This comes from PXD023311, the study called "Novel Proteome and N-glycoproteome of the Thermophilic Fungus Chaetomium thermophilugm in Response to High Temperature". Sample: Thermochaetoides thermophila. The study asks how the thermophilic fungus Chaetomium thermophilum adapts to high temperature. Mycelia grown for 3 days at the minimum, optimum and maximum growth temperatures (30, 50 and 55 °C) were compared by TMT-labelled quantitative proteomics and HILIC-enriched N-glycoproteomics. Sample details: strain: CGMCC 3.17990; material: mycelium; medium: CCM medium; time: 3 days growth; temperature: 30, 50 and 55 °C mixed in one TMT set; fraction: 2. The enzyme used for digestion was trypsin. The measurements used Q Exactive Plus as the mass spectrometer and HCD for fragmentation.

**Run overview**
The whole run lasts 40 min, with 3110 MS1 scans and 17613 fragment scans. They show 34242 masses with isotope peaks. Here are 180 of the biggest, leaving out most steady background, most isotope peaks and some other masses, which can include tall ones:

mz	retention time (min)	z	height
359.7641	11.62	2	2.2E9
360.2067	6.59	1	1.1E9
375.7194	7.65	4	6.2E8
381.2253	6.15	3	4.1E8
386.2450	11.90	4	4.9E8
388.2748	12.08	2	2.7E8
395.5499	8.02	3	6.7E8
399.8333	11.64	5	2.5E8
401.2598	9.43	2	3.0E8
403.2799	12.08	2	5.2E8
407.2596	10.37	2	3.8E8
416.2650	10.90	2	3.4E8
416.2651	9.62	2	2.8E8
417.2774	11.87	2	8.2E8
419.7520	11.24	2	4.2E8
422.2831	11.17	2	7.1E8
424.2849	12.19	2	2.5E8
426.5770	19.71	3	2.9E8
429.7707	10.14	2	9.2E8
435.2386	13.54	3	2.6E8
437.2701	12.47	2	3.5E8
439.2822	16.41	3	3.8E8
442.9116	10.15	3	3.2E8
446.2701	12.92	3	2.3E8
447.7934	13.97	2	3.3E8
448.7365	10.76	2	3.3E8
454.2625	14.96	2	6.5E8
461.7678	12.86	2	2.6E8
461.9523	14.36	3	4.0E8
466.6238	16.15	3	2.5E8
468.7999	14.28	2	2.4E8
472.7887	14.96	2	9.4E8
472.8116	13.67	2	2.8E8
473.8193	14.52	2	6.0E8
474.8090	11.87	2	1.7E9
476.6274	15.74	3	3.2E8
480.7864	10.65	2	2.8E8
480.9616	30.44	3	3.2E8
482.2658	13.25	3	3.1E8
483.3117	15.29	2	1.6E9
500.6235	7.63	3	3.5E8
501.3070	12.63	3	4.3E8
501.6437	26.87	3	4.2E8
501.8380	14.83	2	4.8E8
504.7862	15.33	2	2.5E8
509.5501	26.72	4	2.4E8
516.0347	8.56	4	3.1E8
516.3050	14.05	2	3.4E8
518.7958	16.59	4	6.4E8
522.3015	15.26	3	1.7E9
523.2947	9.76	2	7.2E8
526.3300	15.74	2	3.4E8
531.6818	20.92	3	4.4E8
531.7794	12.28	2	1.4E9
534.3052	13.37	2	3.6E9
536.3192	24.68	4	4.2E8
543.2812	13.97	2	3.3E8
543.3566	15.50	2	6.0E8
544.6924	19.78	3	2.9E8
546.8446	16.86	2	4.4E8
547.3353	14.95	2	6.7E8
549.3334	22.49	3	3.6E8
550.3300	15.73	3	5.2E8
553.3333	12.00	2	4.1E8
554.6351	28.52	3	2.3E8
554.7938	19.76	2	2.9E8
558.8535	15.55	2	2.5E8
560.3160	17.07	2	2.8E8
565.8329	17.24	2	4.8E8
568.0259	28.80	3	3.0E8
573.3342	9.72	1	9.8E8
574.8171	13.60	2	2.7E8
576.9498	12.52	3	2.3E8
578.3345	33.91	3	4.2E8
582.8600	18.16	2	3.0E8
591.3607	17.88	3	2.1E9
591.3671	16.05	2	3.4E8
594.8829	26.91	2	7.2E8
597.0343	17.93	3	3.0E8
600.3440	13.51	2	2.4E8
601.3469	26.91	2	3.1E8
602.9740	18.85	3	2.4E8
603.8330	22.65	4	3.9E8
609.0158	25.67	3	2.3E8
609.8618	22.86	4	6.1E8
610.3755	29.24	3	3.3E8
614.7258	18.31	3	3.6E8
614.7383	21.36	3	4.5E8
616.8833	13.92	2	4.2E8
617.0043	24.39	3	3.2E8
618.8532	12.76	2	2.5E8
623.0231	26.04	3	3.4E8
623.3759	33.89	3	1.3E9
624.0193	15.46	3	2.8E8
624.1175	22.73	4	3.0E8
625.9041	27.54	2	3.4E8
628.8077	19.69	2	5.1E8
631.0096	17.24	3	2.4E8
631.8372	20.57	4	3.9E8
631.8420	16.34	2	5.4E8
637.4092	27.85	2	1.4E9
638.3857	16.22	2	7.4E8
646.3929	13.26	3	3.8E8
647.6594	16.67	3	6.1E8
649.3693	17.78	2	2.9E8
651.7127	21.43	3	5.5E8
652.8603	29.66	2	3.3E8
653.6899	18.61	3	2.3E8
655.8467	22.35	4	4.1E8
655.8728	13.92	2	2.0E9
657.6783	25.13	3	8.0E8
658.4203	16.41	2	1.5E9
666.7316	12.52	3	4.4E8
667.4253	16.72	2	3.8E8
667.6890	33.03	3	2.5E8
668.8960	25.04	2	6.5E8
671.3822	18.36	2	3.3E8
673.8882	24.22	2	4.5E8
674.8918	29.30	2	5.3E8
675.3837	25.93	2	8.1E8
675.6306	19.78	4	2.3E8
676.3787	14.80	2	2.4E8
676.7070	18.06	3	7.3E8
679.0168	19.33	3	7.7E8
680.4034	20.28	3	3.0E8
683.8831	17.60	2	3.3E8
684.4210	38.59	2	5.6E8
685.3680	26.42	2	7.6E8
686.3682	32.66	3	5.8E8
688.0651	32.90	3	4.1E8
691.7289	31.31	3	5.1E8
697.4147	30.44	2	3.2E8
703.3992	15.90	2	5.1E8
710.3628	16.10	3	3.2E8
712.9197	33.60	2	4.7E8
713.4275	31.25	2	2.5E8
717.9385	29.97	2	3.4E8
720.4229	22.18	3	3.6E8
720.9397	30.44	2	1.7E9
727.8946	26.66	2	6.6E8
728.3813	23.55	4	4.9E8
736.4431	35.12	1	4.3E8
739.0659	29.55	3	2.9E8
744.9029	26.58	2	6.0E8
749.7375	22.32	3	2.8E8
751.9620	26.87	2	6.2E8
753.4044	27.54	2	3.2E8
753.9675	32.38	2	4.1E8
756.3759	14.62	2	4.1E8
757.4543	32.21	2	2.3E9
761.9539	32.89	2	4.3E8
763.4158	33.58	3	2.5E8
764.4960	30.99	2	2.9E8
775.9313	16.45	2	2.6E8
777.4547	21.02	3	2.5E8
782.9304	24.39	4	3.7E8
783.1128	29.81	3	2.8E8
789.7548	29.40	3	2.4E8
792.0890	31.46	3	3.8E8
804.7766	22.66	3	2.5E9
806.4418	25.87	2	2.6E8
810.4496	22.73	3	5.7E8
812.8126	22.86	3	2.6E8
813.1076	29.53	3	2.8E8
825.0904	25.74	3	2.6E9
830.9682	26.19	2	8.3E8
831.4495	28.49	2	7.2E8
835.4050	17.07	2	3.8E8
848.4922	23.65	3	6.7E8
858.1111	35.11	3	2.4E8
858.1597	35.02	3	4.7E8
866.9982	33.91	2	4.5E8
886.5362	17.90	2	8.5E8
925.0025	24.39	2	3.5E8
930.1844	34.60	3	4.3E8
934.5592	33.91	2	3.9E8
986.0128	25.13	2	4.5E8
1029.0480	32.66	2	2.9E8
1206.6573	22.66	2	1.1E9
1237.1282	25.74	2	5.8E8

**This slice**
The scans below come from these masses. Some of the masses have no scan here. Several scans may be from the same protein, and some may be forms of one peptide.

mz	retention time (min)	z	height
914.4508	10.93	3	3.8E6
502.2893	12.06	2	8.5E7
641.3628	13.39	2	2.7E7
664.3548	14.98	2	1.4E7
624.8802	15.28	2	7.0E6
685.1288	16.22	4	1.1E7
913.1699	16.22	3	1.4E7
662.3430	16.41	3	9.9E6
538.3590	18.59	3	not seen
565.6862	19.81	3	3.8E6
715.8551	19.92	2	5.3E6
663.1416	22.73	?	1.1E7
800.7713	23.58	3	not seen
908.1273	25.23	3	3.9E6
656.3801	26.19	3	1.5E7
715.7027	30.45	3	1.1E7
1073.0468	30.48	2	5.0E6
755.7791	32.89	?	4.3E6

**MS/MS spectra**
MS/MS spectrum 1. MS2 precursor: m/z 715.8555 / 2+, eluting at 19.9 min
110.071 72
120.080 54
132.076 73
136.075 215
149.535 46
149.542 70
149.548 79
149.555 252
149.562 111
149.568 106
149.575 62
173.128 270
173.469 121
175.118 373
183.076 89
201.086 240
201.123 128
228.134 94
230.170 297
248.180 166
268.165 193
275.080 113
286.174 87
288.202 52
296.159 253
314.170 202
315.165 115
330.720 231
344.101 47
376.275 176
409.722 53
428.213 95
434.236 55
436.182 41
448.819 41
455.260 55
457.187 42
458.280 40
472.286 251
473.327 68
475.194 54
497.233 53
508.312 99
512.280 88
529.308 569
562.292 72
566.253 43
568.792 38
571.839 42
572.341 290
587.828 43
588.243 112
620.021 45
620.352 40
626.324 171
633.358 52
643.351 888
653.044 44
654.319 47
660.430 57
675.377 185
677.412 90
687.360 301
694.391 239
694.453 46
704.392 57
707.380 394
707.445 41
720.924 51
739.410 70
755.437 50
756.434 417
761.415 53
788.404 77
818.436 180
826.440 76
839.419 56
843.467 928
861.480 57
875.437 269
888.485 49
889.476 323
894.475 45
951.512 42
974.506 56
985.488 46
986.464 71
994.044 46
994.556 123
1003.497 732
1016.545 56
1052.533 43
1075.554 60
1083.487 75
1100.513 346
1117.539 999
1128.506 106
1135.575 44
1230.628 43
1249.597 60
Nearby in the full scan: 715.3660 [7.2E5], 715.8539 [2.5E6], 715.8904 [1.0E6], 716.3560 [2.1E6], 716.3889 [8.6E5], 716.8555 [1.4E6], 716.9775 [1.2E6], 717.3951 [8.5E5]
Match: [Acetyl]-ASLNC[Carbamidomethyl]SINGPSIR, 99%
Peak annotations: int SL-CO 173.13 | y1 175.12 | b2-H2O 183.08 | b2 201.09 | int SL 201.12 | int LN 228.13 | int NC[Carbamidomethyl] 275.08 | a3 286.17 | y2 288.20 | b3-H2O 296.16 | b3 314.17 | int SLN 315.17 | b4 428.21 | y4-NH3 455.26 | y4 472.29 | int SLNC[Carbamidomethyl] 475.19 | y5-NH3 512.28 | y5 529.31 | b5 588.24 | y6-NH3 626.32 | y6 643.35 | y7-NH3 739.41 | y7 756.43 | y8-NH3 826.44 | y8 843.47 | y9-H2O 985.49 | y9-NH3 986.46 | y9 1003.50 | y10-NH3 1100.51 | y10 1117.54 | y11 1230.63

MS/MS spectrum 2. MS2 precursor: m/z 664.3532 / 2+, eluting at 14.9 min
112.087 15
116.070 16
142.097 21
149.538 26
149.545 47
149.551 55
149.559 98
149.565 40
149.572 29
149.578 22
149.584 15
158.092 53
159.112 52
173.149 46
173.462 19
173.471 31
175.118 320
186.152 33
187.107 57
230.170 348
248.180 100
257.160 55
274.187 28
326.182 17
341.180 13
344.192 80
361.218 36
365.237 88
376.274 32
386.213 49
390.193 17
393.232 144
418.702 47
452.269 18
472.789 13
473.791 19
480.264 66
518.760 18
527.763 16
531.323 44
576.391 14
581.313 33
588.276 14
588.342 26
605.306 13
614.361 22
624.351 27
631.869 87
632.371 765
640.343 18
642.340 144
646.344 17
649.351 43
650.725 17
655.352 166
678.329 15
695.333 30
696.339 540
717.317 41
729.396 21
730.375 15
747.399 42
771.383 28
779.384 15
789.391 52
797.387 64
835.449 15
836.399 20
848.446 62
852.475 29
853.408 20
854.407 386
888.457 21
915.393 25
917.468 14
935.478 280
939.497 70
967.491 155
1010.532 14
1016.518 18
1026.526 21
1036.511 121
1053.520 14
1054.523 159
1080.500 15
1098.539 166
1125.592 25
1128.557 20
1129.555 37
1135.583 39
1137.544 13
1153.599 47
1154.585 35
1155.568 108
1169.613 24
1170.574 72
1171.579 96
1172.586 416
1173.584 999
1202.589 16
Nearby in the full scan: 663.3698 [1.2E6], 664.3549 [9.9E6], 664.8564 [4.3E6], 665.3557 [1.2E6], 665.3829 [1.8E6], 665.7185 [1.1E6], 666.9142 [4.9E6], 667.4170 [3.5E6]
Match: [TMT6plex]-YSTDTGISVR, 99%
Peak annotations: immonium R-NH3 112.09 | y1-NH3 158.09 | int SV-CO 159.11 | y1 175.12 | int SV 187.11 | intact tag 230.17 | y2-NH3 257.16 | y2 274.19 | y3-NH3 344.19 | y3 361.22 | a1 365.24 | b1 393.23 | a2 452.27 | b2 480.26 | y5 531.32 | b3 581.31 | y6-H2O 614.36 | y6 632.37 | prec-H2O++ 655.35 | b4-H2O 678.33 | b4 696.34 | y7-NH3 730.38 | y7 747.40 | b5 797.39 | b6-H2O 836.40 | y8 848.45 | b6 854.41 | y9-H2O 917.47 | y9 935.48 | a7 939.50 | b7 967.49 | a8 1026.53 | b8-H2O 1036.51 | b8 1054.52 | a9 1125.59 | b9-H2O 1135.58 | b9 1153.60

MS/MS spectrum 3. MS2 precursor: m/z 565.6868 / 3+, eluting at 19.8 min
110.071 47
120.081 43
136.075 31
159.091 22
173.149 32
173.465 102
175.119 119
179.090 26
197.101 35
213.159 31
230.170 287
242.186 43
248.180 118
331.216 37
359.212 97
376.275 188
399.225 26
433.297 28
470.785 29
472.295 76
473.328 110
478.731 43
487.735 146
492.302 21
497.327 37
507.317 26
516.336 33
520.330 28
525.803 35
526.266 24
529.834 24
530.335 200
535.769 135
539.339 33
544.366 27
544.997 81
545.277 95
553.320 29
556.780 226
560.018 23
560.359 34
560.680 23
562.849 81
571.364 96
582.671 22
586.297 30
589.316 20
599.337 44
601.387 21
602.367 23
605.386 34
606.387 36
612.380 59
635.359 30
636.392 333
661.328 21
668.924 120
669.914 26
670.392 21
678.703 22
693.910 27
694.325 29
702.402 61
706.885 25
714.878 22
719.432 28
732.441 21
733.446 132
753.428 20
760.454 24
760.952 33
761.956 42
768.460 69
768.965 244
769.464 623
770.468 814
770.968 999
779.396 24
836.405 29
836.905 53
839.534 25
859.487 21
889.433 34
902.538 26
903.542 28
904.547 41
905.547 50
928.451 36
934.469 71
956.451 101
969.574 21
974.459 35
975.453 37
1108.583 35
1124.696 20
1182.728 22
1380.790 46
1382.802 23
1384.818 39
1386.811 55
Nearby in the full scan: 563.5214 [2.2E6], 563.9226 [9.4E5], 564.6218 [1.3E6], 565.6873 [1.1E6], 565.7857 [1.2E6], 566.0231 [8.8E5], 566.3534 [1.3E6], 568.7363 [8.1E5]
Match: [TMT6plex]-ELVMK[TMT6plex]PYK[TMT6plex], 99%
Peak annotations: immonium Y 136.08 | intact tag 230.17 | a1 331.22 | b1 359.21 | y1 376.28 | b2 472.30 | y4++ 497.33 | b5++ 530.34 | y2 539.34 | y5++ 562.85 | b3 571.36 | y6++ 612.38 | y3 636.39 | y7++ 668.92 | b4 702.40 | y5 1124.70

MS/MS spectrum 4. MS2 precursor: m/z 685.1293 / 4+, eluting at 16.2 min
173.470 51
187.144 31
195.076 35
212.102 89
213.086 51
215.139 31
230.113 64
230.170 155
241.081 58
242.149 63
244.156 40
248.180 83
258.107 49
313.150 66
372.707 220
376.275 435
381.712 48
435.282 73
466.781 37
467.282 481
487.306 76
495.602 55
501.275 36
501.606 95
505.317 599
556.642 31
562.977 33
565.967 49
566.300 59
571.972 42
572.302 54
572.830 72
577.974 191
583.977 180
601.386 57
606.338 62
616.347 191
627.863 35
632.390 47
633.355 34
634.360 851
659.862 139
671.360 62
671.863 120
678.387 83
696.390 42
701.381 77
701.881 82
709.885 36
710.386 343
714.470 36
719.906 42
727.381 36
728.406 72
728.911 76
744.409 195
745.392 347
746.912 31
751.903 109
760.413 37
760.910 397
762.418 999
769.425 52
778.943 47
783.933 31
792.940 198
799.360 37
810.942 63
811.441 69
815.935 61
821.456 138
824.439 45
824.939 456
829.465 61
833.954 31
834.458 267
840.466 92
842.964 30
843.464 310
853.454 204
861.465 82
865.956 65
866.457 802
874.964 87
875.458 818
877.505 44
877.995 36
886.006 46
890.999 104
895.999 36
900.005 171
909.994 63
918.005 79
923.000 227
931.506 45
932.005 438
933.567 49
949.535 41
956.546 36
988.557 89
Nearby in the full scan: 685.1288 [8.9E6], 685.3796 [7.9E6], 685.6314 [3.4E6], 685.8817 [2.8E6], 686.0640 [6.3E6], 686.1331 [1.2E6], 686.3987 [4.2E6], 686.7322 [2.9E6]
Match: [TMT6plex]-M[Oxidation]QAK[TMT6plex]PNSSTTQTLIQEEK[TMT6plex], 99%
Peak annotations: int TL-CO 187.14 | int PN 212.10 | int TL 215.14 | int TQ 230.11 | intact tag 230.17 | int IQ 242.15 | y2-H2O++ 244.16 | int QE 258.11 | y4-H2O++ 372.71 | y1 376.28 | y4++ 381.71 | b4++ 467.28 | y2-H2O 487.31 | y2 505.32 | b6++ 572.83 | b7++ 616.35 | y3 634.36 | b8++ 659.86 | b9-H2O++ 701.38 | b9-H2O++ iso1 701.88 | b9++ 710.39 | y4-H2O 744.41 | y4-NH3 745.39 | b10-H2O++ 751.90 | b10++ 760.91 | y4 762.42 | b11-H2O++ 815.94 | b11++ 824.94 | b12-H2O++ 866.46 | b12++ 875.46 | b13-H2O++ 923.00 | b13++ 932.01

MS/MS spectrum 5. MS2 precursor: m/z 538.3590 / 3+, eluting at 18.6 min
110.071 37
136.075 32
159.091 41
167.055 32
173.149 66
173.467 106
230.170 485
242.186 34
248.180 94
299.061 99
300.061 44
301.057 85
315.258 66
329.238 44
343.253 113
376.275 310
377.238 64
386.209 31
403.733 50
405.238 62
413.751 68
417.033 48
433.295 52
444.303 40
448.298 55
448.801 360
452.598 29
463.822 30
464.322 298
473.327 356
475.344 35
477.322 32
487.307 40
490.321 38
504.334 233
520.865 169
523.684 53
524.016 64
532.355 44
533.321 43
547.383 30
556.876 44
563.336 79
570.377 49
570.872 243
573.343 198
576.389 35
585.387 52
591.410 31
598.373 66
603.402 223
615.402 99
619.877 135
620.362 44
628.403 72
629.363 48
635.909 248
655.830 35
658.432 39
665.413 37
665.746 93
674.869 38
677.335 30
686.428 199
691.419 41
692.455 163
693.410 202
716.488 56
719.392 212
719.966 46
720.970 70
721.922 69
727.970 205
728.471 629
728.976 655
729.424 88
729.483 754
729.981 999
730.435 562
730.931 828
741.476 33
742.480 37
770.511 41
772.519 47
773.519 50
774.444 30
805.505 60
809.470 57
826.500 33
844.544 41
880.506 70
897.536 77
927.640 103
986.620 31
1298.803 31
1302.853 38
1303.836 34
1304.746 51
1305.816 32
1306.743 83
Match: [TMT6plex]-LTELPK[TMT6plex]PK[TMT6plex], 99%
Peak annotations: intact tag 230.17 | a1 315.26 | b1 343.25 | y1 376.28 | b2 444.30 | y4++ 464.32 | y2 473.33 | y5++ 520.87 | prec-H2O+++ 532.36 | b6++ 570.87 | b3 573.34 | y6++ 585.39 | y7++ 635.91 | a4 658.43 | b4 686.43 | y4 927.64

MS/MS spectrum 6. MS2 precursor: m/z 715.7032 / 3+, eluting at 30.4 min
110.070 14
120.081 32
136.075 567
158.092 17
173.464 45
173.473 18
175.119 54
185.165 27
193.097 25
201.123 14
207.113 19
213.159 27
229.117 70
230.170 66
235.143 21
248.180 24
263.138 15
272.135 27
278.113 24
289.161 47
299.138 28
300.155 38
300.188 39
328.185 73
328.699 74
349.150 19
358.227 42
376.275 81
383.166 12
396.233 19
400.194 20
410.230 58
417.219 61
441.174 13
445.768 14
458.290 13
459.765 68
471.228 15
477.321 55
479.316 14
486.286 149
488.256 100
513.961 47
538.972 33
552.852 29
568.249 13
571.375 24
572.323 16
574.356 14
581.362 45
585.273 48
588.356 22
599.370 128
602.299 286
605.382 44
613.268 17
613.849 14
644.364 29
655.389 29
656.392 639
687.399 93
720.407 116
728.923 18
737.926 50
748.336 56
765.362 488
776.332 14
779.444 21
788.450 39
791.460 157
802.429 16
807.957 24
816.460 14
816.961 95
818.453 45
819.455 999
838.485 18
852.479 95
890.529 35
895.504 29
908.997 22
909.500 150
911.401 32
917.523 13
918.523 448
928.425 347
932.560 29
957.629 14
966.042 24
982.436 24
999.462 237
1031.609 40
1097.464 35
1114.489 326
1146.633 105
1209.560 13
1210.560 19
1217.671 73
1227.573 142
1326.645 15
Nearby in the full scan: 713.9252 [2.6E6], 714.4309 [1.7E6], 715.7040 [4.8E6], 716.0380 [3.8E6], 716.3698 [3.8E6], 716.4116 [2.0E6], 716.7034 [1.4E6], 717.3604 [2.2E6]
Match: [TMT6plex]-QQLGYVLDAYYNAQNR, 99%
Peak annotations: immonium Y 136.08 | y1-NH3 158.09 | y1 175.12 | int VL-CO 185.17 | int LD-CO 201.12 | int VL 213.16 | int LD 229.12 | intact tag 230.17 | int YV-CO 235.14 | int YV 263.14 | y2-NH3 272.14 | int YN 278.11 | y2 289.16 | int LDA 300.16 | int VLD 328.19 | int YNA 349.15 | b1 358.23 | y3-NH3 400.19 | y3 417.22 | int YYN 441.17 | a2 458.29 | y4-NH3 471.23 | b2 486.29 | y4 488.26 | a3 571.38 | b3-H2O 581.36 | y5-NH3 585.27 | b3 599.37 | y5 602.30 | b4 656.39 | y6-NH3 748.34 | y6 765.36 | a5 791.46 | b5-NH3 802.43 | b5 819.46 | a6 890.53 | y7-NH3 911.40 | b6 918.52 | y7 928.43 | y8-NH3 982.44 | y8 999.46 | b7 1031.61 | y9-NH3 1097.46 | y9 1114.49 | b8 1146.63 | y10-H2O 1209.56 | b9 1217.67 | y10 1227.57 | y11 1326.65

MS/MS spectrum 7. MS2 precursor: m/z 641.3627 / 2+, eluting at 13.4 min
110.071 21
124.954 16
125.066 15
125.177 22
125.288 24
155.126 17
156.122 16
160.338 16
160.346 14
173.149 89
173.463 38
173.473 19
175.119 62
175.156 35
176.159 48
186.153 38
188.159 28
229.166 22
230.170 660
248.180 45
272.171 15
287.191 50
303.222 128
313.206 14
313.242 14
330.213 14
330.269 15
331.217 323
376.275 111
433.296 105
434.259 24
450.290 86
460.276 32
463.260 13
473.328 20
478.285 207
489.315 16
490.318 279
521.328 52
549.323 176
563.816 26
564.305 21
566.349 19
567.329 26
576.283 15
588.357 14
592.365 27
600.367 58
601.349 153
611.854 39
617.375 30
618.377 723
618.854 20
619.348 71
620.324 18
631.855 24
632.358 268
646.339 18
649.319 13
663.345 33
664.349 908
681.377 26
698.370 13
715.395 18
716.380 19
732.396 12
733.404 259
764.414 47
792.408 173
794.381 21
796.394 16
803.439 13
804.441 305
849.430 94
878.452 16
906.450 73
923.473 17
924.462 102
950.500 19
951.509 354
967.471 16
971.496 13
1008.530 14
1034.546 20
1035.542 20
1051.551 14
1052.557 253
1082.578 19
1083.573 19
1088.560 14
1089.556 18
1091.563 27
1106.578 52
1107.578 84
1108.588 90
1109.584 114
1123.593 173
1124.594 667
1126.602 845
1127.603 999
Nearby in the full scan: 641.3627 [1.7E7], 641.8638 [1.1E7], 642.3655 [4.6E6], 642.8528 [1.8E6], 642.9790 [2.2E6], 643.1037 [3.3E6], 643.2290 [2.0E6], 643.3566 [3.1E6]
Match: [TMT6plex]-TFADQGGK[TMT6plex], 99%
Peak annotations: intact tag 230.17 | a1 303.22 | b1 331.22 | y1 376.28 | y2 433.30 | a2 450.29 | b2-H2O 460.28 | b2 478.29 | y3 490.32 | a3 521.33 | b3 549.32 | y4-H2O 600.37 | y4-NH3 601.35 | y4 618.38 | prec-H2O++ 632.36 | b4-H2O 646.34 | b4 664.35 | y5-H2O 715.40 | y5-NH3 716.38 | y5 733.40 | a5 764.41 | b5 792.41 | y6 804.44 | b6 849.43 | a7 878.45 | b7 906.45 | y7 951.51

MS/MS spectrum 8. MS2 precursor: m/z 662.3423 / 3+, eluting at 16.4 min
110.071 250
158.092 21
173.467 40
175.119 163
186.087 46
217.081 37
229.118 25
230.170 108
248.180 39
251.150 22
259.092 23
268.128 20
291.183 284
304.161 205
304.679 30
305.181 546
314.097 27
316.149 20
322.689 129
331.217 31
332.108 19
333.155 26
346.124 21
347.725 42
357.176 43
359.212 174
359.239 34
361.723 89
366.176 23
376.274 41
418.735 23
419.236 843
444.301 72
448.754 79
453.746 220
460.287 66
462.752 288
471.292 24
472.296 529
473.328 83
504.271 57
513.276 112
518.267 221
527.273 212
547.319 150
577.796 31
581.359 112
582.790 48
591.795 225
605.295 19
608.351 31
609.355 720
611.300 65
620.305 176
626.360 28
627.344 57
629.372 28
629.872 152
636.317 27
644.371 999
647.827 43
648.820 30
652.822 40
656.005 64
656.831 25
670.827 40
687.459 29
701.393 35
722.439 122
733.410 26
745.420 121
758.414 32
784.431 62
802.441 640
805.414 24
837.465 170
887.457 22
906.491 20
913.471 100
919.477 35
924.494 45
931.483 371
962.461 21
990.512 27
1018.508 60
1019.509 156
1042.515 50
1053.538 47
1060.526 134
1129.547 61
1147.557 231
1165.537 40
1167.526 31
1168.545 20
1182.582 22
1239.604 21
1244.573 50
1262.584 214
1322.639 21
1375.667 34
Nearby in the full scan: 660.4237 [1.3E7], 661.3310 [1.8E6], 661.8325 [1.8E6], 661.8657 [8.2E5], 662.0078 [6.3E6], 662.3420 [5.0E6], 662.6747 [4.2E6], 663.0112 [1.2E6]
Match: [TMT6plex]-EIHLDSEEGTPSTAIR isolated at M+1, 99%
Peak annotations: immonium H 110.07 | y1-NH3 158.09 | y1 175.12 | int SE 217.08 | int LD 229.12 | intact tag 230.17 | int IH 251.15 | int EE 259.09 | b3++ 305.18 | int DSE-H2O 314.10 | int LDS 316.15 | y6++ 322.69 | a1 331.22 | int DSE 332.11 | int SEE 346.12 | int PSTA 357.18 | b1 359.21 | y3 359.24 | b4++ 361.72 | int HLD 366.18 | b5++ 419.24 | a2 444.30 | b6-H2O++ 453.75 | y4 460.29 | b6++ 462.75 | b2 472.30 | b7-H2O++ 518.27 | b7++ 527.27 | y5 547.32 | a3 581.36 | b8-H2O++ 582.79 | b8++ 591.80 | b3 609.36 | b9-H2O++ 611.30 | b9++ 620.31 | y6-H2O 626.36 | y6-NH3 627.34 | y6 644.37 | prec-H2O+++ 656.01 | b10++ 670.83 | b4 722.44 | y7 745.42 | y8-H2O 784.43 | y8 802.44 | b5 837.47 | b6-H2O 906.49 | y9-H2O 913.47 | b6 924.49 | y9 931.48 | y10-H2O 1042.52 | b7 1053.54 | y10 1060.53 | y11-H2O 1129.55 | y11 1147.56 | b8 1182.58 | b9 1239.60 | y12-H2O 1244.57 | y12 1262.58 | b10-H2O 1322.64 | y13 1375.67

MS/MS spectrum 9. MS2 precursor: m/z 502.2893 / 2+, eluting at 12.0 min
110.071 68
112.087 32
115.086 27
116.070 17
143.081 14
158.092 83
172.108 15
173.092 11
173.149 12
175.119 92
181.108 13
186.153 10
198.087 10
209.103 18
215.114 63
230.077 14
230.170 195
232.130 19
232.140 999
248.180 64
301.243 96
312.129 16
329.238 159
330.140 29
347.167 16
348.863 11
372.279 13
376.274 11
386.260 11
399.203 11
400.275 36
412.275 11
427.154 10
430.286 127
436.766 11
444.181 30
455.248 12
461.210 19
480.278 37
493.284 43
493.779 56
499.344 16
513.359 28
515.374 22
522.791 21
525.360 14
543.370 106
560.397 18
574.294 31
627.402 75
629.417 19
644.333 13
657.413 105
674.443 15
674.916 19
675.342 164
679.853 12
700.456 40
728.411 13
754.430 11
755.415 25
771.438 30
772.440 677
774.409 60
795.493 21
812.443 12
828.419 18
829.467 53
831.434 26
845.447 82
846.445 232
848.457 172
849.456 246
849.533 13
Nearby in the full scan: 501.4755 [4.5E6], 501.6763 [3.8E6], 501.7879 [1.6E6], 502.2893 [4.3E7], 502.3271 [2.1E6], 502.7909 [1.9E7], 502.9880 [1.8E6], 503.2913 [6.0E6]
Match: [TMT6plex]-VTLNDGR, 99%
Peak annotations: immonium R-NH3 112.09 | y1-NH3 158.09 | y1 175.12 | y2-NH3 215.11 | int ND 230.08 | intact tag 230.17 | y2 232.14 | a1 301.24 | b1 329.24 | y3-NH3 330.14 | y3 347.17 | b2-H2O 412.28 | b2 430.29 | y4-NH3 444.18 | y4 461.21 | prec-H2O++ 493.28 | prec-NH3++ 493.78 | a3 515.37 | b3-H2O 525.36 | b3 543.37 | y5 574.29 | a4 629.42 | b4 657.41 | y6 675.34 | b5-H2O 754.43 | b5-NH3 755.42 | b5 772.44 | b6 829.47

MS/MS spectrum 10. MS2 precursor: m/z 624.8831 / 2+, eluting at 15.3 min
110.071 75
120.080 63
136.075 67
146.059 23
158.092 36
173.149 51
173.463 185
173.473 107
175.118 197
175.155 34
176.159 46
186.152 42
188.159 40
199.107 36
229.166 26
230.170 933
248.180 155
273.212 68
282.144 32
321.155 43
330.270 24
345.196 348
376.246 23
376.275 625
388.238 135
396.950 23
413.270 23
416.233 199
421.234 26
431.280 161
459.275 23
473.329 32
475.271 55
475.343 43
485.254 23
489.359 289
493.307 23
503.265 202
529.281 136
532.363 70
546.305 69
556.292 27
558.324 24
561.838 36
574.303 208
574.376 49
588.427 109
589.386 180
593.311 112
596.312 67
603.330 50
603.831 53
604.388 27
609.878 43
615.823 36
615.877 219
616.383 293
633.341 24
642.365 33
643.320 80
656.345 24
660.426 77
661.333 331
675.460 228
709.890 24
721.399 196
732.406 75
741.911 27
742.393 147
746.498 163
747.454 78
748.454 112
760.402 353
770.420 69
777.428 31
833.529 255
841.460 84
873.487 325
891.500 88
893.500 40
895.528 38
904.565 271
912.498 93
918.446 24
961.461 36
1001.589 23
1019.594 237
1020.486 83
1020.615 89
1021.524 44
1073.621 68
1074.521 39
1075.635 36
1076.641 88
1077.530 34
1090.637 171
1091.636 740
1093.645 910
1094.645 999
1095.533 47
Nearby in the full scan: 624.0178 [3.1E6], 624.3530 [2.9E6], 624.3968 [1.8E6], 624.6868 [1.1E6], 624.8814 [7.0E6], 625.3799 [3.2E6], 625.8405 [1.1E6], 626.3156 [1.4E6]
Match: [TMT6plex]-DASASVLK[TMT6plex], 99%
Peak annotations: intact tag 230.17 | b1 345.20 | y1 376.28 | a2 388.24 | b2 416.23 | a3 475.27 | b3-H2O 485.25 | y2 489.36 | b3 503.27 | a4 546.31 | b4-H2O 556.29 | b4 574.30 | y3 588.43 | prec-H2O++ 615.88 | prec-H2O++ iso1 616.38 | a5 633.34 | b5-H2O 643.32 | b5 661.33 | y4 675.46 | a6 732.41 | b6-H2O 742.39 | y5 746.50 | b6 760.40 | y6 833.53 | b7 873.49 | y7 904.57

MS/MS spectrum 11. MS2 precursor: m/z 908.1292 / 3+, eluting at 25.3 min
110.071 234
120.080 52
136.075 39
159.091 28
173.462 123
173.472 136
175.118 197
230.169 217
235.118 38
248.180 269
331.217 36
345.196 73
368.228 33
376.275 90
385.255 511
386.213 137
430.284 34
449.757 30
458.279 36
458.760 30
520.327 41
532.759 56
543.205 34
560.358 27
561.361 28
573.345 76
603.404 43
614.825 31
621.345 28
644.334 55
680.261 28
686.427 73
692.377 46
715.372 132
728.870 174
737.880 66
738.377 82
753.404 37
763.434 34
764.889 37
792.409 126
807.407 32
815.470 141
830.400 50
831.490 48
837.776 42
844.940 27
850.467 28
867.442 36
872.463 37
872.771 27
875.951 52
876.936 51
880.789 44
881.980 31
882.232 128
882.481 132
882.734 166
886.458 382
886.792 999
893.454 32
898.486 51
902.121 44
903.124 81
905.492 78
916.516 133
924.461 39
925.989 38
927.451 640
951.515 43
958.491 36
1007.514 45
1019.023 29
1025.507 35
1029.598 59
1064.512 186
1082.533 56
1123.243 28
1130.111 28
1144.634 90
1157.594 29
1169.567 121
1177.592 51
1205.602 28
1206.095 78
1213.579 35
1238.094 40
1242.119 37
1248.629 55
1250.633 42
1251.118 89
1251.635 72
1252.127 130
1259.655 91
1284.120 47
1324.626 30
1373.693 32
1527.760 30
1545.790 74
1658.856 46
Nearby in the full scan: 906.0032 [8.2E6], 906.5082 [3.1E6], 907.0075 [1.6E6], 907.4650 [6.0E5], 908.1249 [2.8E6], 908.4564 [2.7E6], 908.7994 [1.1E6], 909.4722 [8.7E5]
Match: [TMT6plex]-TLELETLDDNTALHPDNTDPIR, 99%
Peak annotations: immonium H 110.07 | y1 175.12 | intact tag 230.17 | b1 331.22 | y3-NH3 368.23 | y3 385.26 | y9++ 532.76 | int PDNTD 543.21 | b3 573.35 | b4 686.43 | y6 715.37 | b5 815.47 | y7 830.40 | prec-H2O+++ 902.12 | b6 916.52 | y8 927.45 | b7 1029.60 | y9 1064.51 | b8 1144.63 | b19++ 1169.57 | y10 1177.59 | y11 1248.63 | b9 1259.66 | b10 1373.69 | b12-H2O 1527.76 | b12 1545.79 | b13 1658.86

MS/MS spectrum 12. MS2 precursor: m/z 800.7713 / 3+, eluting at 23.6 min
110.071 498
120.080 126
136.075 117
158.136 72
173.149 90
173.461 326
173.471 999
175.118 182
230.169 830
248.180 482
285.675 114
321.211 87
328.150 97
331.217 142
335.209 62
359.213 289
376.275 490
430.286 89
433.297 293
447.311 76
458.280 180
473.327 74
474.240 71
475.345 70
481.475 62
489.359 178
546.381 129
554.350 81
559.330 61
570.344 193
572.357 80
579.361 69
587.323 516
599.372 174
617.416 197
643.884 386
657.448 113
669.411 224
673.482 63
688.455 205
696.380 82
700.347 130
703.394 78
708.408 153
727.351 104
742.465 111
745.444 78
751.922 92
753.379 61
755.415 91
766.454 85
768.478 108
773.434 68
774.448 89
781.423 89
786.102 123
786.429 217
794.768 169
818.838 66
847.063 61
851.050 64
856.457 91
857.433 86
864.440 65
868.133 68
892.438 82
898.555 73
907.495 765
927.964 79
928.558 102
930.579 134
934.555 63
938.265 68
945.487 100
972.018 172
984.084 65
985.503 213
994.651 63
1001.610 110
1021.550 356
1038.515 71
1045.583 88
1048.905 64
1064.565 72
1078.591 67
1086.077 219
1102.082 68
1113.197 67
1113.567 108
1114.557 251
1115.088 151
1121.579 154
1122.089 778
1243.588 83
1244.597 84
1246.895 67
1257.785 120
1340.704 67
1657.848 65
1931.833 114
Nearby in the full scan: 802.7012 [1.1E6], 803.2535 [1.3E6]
Match: [TMT6plex]-EVEPATEEERAELAALGK[TMT6plex], 99%
Peak annotations: intact tag 230.17 | a1 331.22 | b1 359.21 | y1 376.28 | a2 430.29 | y2 433.30 | b2 458.28 | y3 546.38 | a3 559.33 | y9++ 579.36 | b3 587.32 | y4 617.42 | y10++ 643.88 | y5 688.46 | b10++ 700.35 | y11++ 708.41 | b11-NH3++ 727.35 | b5 755.42 | prec-H2O+++ 794.77 | b6 856.46 | b14++ 892.44 | y15++ 907.50 | b15++ 927.96 | y7 930.58 | y16++ 972.02 | b7 985.50 | y8 1001.61 | y17++ 1021.55 | b9 1243.59 | b9 iso1 1244.60

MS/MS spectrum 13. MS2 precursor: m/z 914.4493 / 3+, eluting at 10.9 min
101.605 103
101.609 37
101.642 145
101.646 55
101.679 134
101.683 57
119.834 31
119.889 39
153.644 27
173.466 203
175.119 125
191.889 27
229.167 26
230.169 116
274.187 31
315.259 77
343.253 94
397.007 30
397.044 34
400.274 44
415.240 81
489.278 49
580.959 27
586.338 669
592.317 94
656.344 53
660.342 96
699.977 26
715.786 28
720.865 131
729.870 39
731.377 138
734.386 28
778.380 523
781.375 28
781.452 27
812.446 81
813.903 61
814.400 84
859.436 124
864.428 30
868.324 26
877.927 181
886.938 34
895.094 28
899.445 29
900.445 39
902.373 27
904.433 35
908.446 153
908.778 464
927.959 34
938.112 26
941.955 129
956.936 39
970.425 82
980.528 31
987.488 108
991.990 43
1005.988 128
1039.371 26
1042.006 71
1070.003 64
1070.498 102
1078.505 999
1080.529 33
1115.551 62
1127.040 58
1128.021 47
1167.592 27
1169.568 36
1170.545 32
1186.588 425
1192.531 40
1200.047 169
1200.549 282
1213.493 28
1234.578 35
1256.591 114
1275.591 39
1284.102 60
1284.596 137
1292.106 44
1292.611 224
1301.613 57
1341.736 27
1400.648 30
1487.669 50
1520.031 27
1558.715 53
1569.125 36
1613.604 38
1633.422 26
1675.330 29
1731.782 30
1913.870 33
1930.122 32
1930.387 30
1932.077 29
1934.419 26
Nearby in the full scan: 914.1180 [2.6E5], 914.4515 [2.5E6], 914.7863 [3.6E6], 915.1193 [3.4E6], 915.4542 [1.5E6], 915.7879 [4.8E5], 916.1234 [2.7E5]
Match: [TMT6plex]-IGADSRPAGEAGEDAQQQAGNSQVR, 99%
Peak annotations: y1 175.12 | intact tag 230.17 | y2 274.19 | a1 315.26 | b1 343.25 | b2 400.27 | b6++ 415.24 | y4 489.28 | b4 586.34 | b10++ 592.32 | b12++ 656.34 | y6 660.34 | b13++ 720.87 | y7 731.38 | b14++ 778.38 | b6-NH3 812.45 | b15++ 813.90 | b15++ iso1 814.40 | y8 859.44 | b16++ 877.93 | prec-H2O+++ 908.45 | prec-NH3+++ 908.78 | b17++ 941.96 | y19++ 956.94 | b8-NH3 980.53 | y9 987.49 | b18++ 1005.99 | y21++ 1078.51 | y10 1115.55 | b21++ 1127.04 | y11-NH3 1169.57 | b22++ 1170.55 | y11 1186.59 | y24++ 1200.05 | y24++ iso1 1200.55 | b23++ 1234.58 | b24-NH3++ 1275.59 | y12-NH3 1284.60 | y12 1301.61 | y14 1487.67 | y15 1558.72

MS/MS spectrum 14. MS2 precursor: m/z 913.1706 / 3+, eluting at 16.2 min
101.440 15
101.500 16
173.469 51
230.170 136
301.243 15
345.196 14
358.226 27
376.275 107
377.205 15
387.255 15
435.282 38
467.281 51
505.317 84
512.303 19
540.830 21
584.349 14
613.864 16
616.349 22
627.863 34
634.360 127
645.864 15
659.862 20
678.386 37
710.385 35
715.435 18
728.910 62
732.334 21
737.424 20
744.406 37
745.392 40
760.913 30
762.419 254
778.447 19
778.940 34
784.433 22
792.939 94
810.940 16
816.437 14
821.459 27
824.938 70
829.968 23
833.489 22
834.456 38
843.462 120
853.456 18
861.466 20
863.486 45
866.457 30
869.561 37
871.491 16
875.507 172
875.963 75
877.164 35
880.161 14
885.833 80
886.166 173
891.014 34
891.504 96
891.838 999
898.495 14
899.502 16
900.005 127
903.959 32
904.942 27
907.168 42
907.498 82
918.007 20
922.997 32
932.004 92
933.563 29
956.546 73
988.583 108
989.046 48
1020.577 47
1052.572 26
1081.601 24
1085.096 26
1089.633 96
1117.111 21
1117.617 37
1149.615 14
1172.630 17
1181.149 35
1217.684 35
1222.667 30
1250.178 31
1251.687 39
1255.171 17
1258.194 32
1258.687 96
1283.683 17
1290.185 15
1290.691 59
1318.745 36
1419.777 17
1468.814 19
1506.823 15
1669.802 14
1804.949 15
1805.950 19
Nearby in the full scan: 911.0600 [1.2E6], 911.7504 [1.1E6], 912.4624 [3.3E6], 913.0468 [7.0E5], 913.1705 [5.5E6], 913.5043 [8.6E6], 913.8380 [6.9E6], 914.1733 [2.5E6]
Same neutral mass as scan 4, in a different charge state and at about the same time. Recurring here: scan 4's b9++, b10++, b11++, b13++, y1, y2, y3 and y4.
Match: [TMT6plex]-M[Oxidation]QAK[TMT6plex]PNSSTTQTLIQEEK[TMT6plex], 99%
Peak annotations: intact tag 230.17 | y1 376.28 | b1 377.21 | b4++ 467.28 | y2 505.32 | b3-CH4SO 512.30 | b7++ 616.35 | y3 634.36 | b8++ 659.86 | b9++ 710.39 | y4-H2O 744.41 | y4-NH3 745.39 | b10++ 760.91 | y4 762.42 | b11-NH3++ 816.44 | b11++ 824.94 | b12-H2O++ 866.46 | b4-CH4SO 869.56 | y5 875.51 | prec-CH4SO+++ 891.84 | prec-H2O+++ 907.17 | prec-NH3+++ 907.50 | b13-H2O++ 923.00 | b13++ 932.00 | b4 933.56 | y6 988.58 | b15++ 1052.57 | y15++ 1081.60 | y7 1089.63 | b16++ 1117.11 | b16++ iso1 1117.62 | b17-H2O++ 1172.63 | y17++ 1181.15 | y8 1217.68 | b9 1419.78 | y11 1506.82 | y14 1804.95 | y14 iso1 1805.95

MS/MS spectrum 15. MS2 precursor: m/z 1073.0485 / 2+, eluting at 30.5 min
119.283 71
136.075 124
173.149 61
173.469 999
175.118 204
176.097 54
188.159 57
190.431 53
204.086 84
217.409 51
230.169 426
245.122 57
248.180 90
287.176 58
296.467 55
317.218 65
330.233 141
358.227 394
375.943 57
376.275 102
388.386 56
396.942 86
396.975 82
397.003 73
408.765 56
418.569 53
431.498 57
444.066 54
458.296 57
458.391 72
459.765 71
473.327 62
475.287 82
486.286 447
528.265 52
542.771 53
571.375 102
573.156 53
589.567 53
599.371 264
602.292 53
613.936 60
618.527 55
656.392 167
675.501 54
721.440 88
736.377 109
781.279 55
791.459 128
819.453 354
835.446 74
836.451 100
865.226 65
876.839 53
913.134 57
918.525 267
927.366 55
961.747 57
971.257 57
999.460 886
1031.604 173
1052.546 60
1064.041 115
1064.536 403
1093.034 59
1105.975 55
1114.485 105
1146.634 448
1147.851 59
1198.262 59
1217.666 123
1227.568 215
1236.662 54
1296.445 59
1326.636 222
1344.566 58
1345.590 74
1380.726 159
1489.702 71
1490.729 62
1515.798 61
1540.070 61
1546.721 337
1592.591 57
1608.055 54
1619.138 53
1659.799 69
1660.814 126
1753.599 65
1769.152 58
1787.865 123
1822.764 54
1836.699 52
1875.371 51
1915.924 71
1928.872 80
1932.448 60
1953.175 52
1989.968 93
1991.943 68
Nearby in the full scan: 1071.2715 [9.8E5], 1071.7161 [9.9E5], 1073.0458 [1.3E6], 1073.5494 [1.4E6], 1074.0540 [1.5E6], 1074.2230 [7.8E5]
The same neutral mass as scan 6, in a different charge state and at about the same time. Recurring here: scan 6's b8, b9, y1, y5, y8, y9, y10 and y11.
Match: [TMT6plex]-QQLGYVLDAYYNAQNR, 99%
Peak annotations: immonium Y 136.08 | y1 175.12 | intact tag 230.17 | a1 330.23 | b1 358.23 | b2 486.29 | a3 571.38 | b3 599.37 | y5 602.29 | b4 656.39 | a5 791.46 | b5 819.45 | b6 918.53 | y8 999.46 | b7 1031.60 | prec-H2O++ 1064.04 | prec-NH3++ 1064.54 | y9 1114.49 | b8 1146.63 | b9 1217.67 | y10 1227.57 | y11 1326.64 | b10 1380.73 | y12 1489.70 | y13 1546.72 | y14 1659.80 | y14 iso1 1660.81 | y15 1787.87

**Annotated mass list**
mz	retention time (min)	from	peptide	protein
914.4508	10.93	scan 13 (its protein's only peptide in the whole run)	[TMT6plex]-IGADSRPAGEAGEDAQQQAGNSQVR	Autophagy-related protein 13 (G0SAH5) (rests on one peptide)
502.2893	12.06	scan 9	[TMT6plex]-VTLNDGR	Sm protein B (G0SHQ3)
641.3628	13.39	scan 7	[TMT6plex]-TFADQGGK[TMT6plex]	Putative actin binding protein (G0SER2)
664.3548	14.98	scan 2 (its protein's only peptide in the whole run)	[TMT6plex]-YSTDTGISVR	Peptidase A1 domain-containing protein (G0S3I8) (rests on one peptide)
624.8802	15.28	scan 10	[TMT6plex]-DASASVLK[TMT6plex]	mRNA-capping enzyme subunit alpha (G0S4P1)
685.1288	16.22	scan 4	[TMT6plex]-M[Oxidation]QAK[TMT6plex]PNSSTTQTLIQEEK[TMT6plex]	Sm protein B (G0SHQ3)
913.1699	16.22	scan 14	[TMT6plex]-M[Oxidation]QAK[TMT6plex]PNSSTTQTLIQEEK[TMT6plex]	Sm protein B (G0SHQ3)
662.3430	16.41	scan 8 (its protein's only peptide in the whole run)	[TMT6plex]-EIHLDSEEGTPSTAIR isolated at M+1	Negative regulator of the PHO system (G0S6A2) (rests on one peptide)
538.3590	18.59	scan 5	[TMT6plex]-LTELPK[TMT6plex]PK[TMT6plex]	Putative actin binding protein (G0SER2)
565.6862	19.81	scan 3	[TMT6plex]-ELVMK[TMT6plex]PYK[TMT6plex]	mRNA-capping enzyme subunit alpha (G0S4P1)
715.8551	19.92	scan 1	[Acetyl]-ASLNC[Carbamidomethyl]SINGPSIR	Putative actin binding protein (G0SER2)
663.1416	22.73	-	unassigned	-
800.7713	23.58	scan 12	[TMT6plex]-EVEPATEEERAELAALGK[TMT6plex]	mRNA-capping enzyme subunit alpha (G0S4P1)
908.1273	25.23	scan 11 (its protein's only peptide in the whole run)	[TMT6plex]-TLELETLDDNTALHPDNTDPIR	Uncharacterized protein (G0RYV8) (rests on one peptide)
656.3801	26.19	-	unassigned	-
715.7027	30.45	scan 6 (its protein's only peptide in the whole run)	[TMT6plex]-QQLGYVLDAYYNAQNR	1,3-beta-glucanosyltransferase (G0SH48) (rests on one peptide)
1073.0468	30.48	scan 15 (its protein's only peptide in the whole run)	[TMT6plex]-QQLGYVLDAYYNAQNR	1,3-beta-glucanosyltransferase (G0SH48) (rests on one peptide)
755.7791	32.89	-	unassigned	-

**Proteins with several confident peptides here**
- Scans 1, 5 and 7: 3 peptides of Putative actin binding protein (CTHT_0059400, G0SER2, Chaetomium thermophilum). These scans cover residues 2-14, 335-342 and 382-389 of its 789 residues.
- Scans 3, 10 and 12: 3 peptides of mRNA-capping enzyme subunit alpha (CTHT_0023020, G0S4P1, Chaetomium thermophilum). These scans cover residues 563-570, 811-818 and 902-919 of its 1043 residues.
- Scans 4, 9 and 14: 2 peptides of Sm protein B (CTHT_0072980, G0SHQ3, Chaetomium thermophilum). These scans cover residues 21-27 and 56-73 of its 211 residues.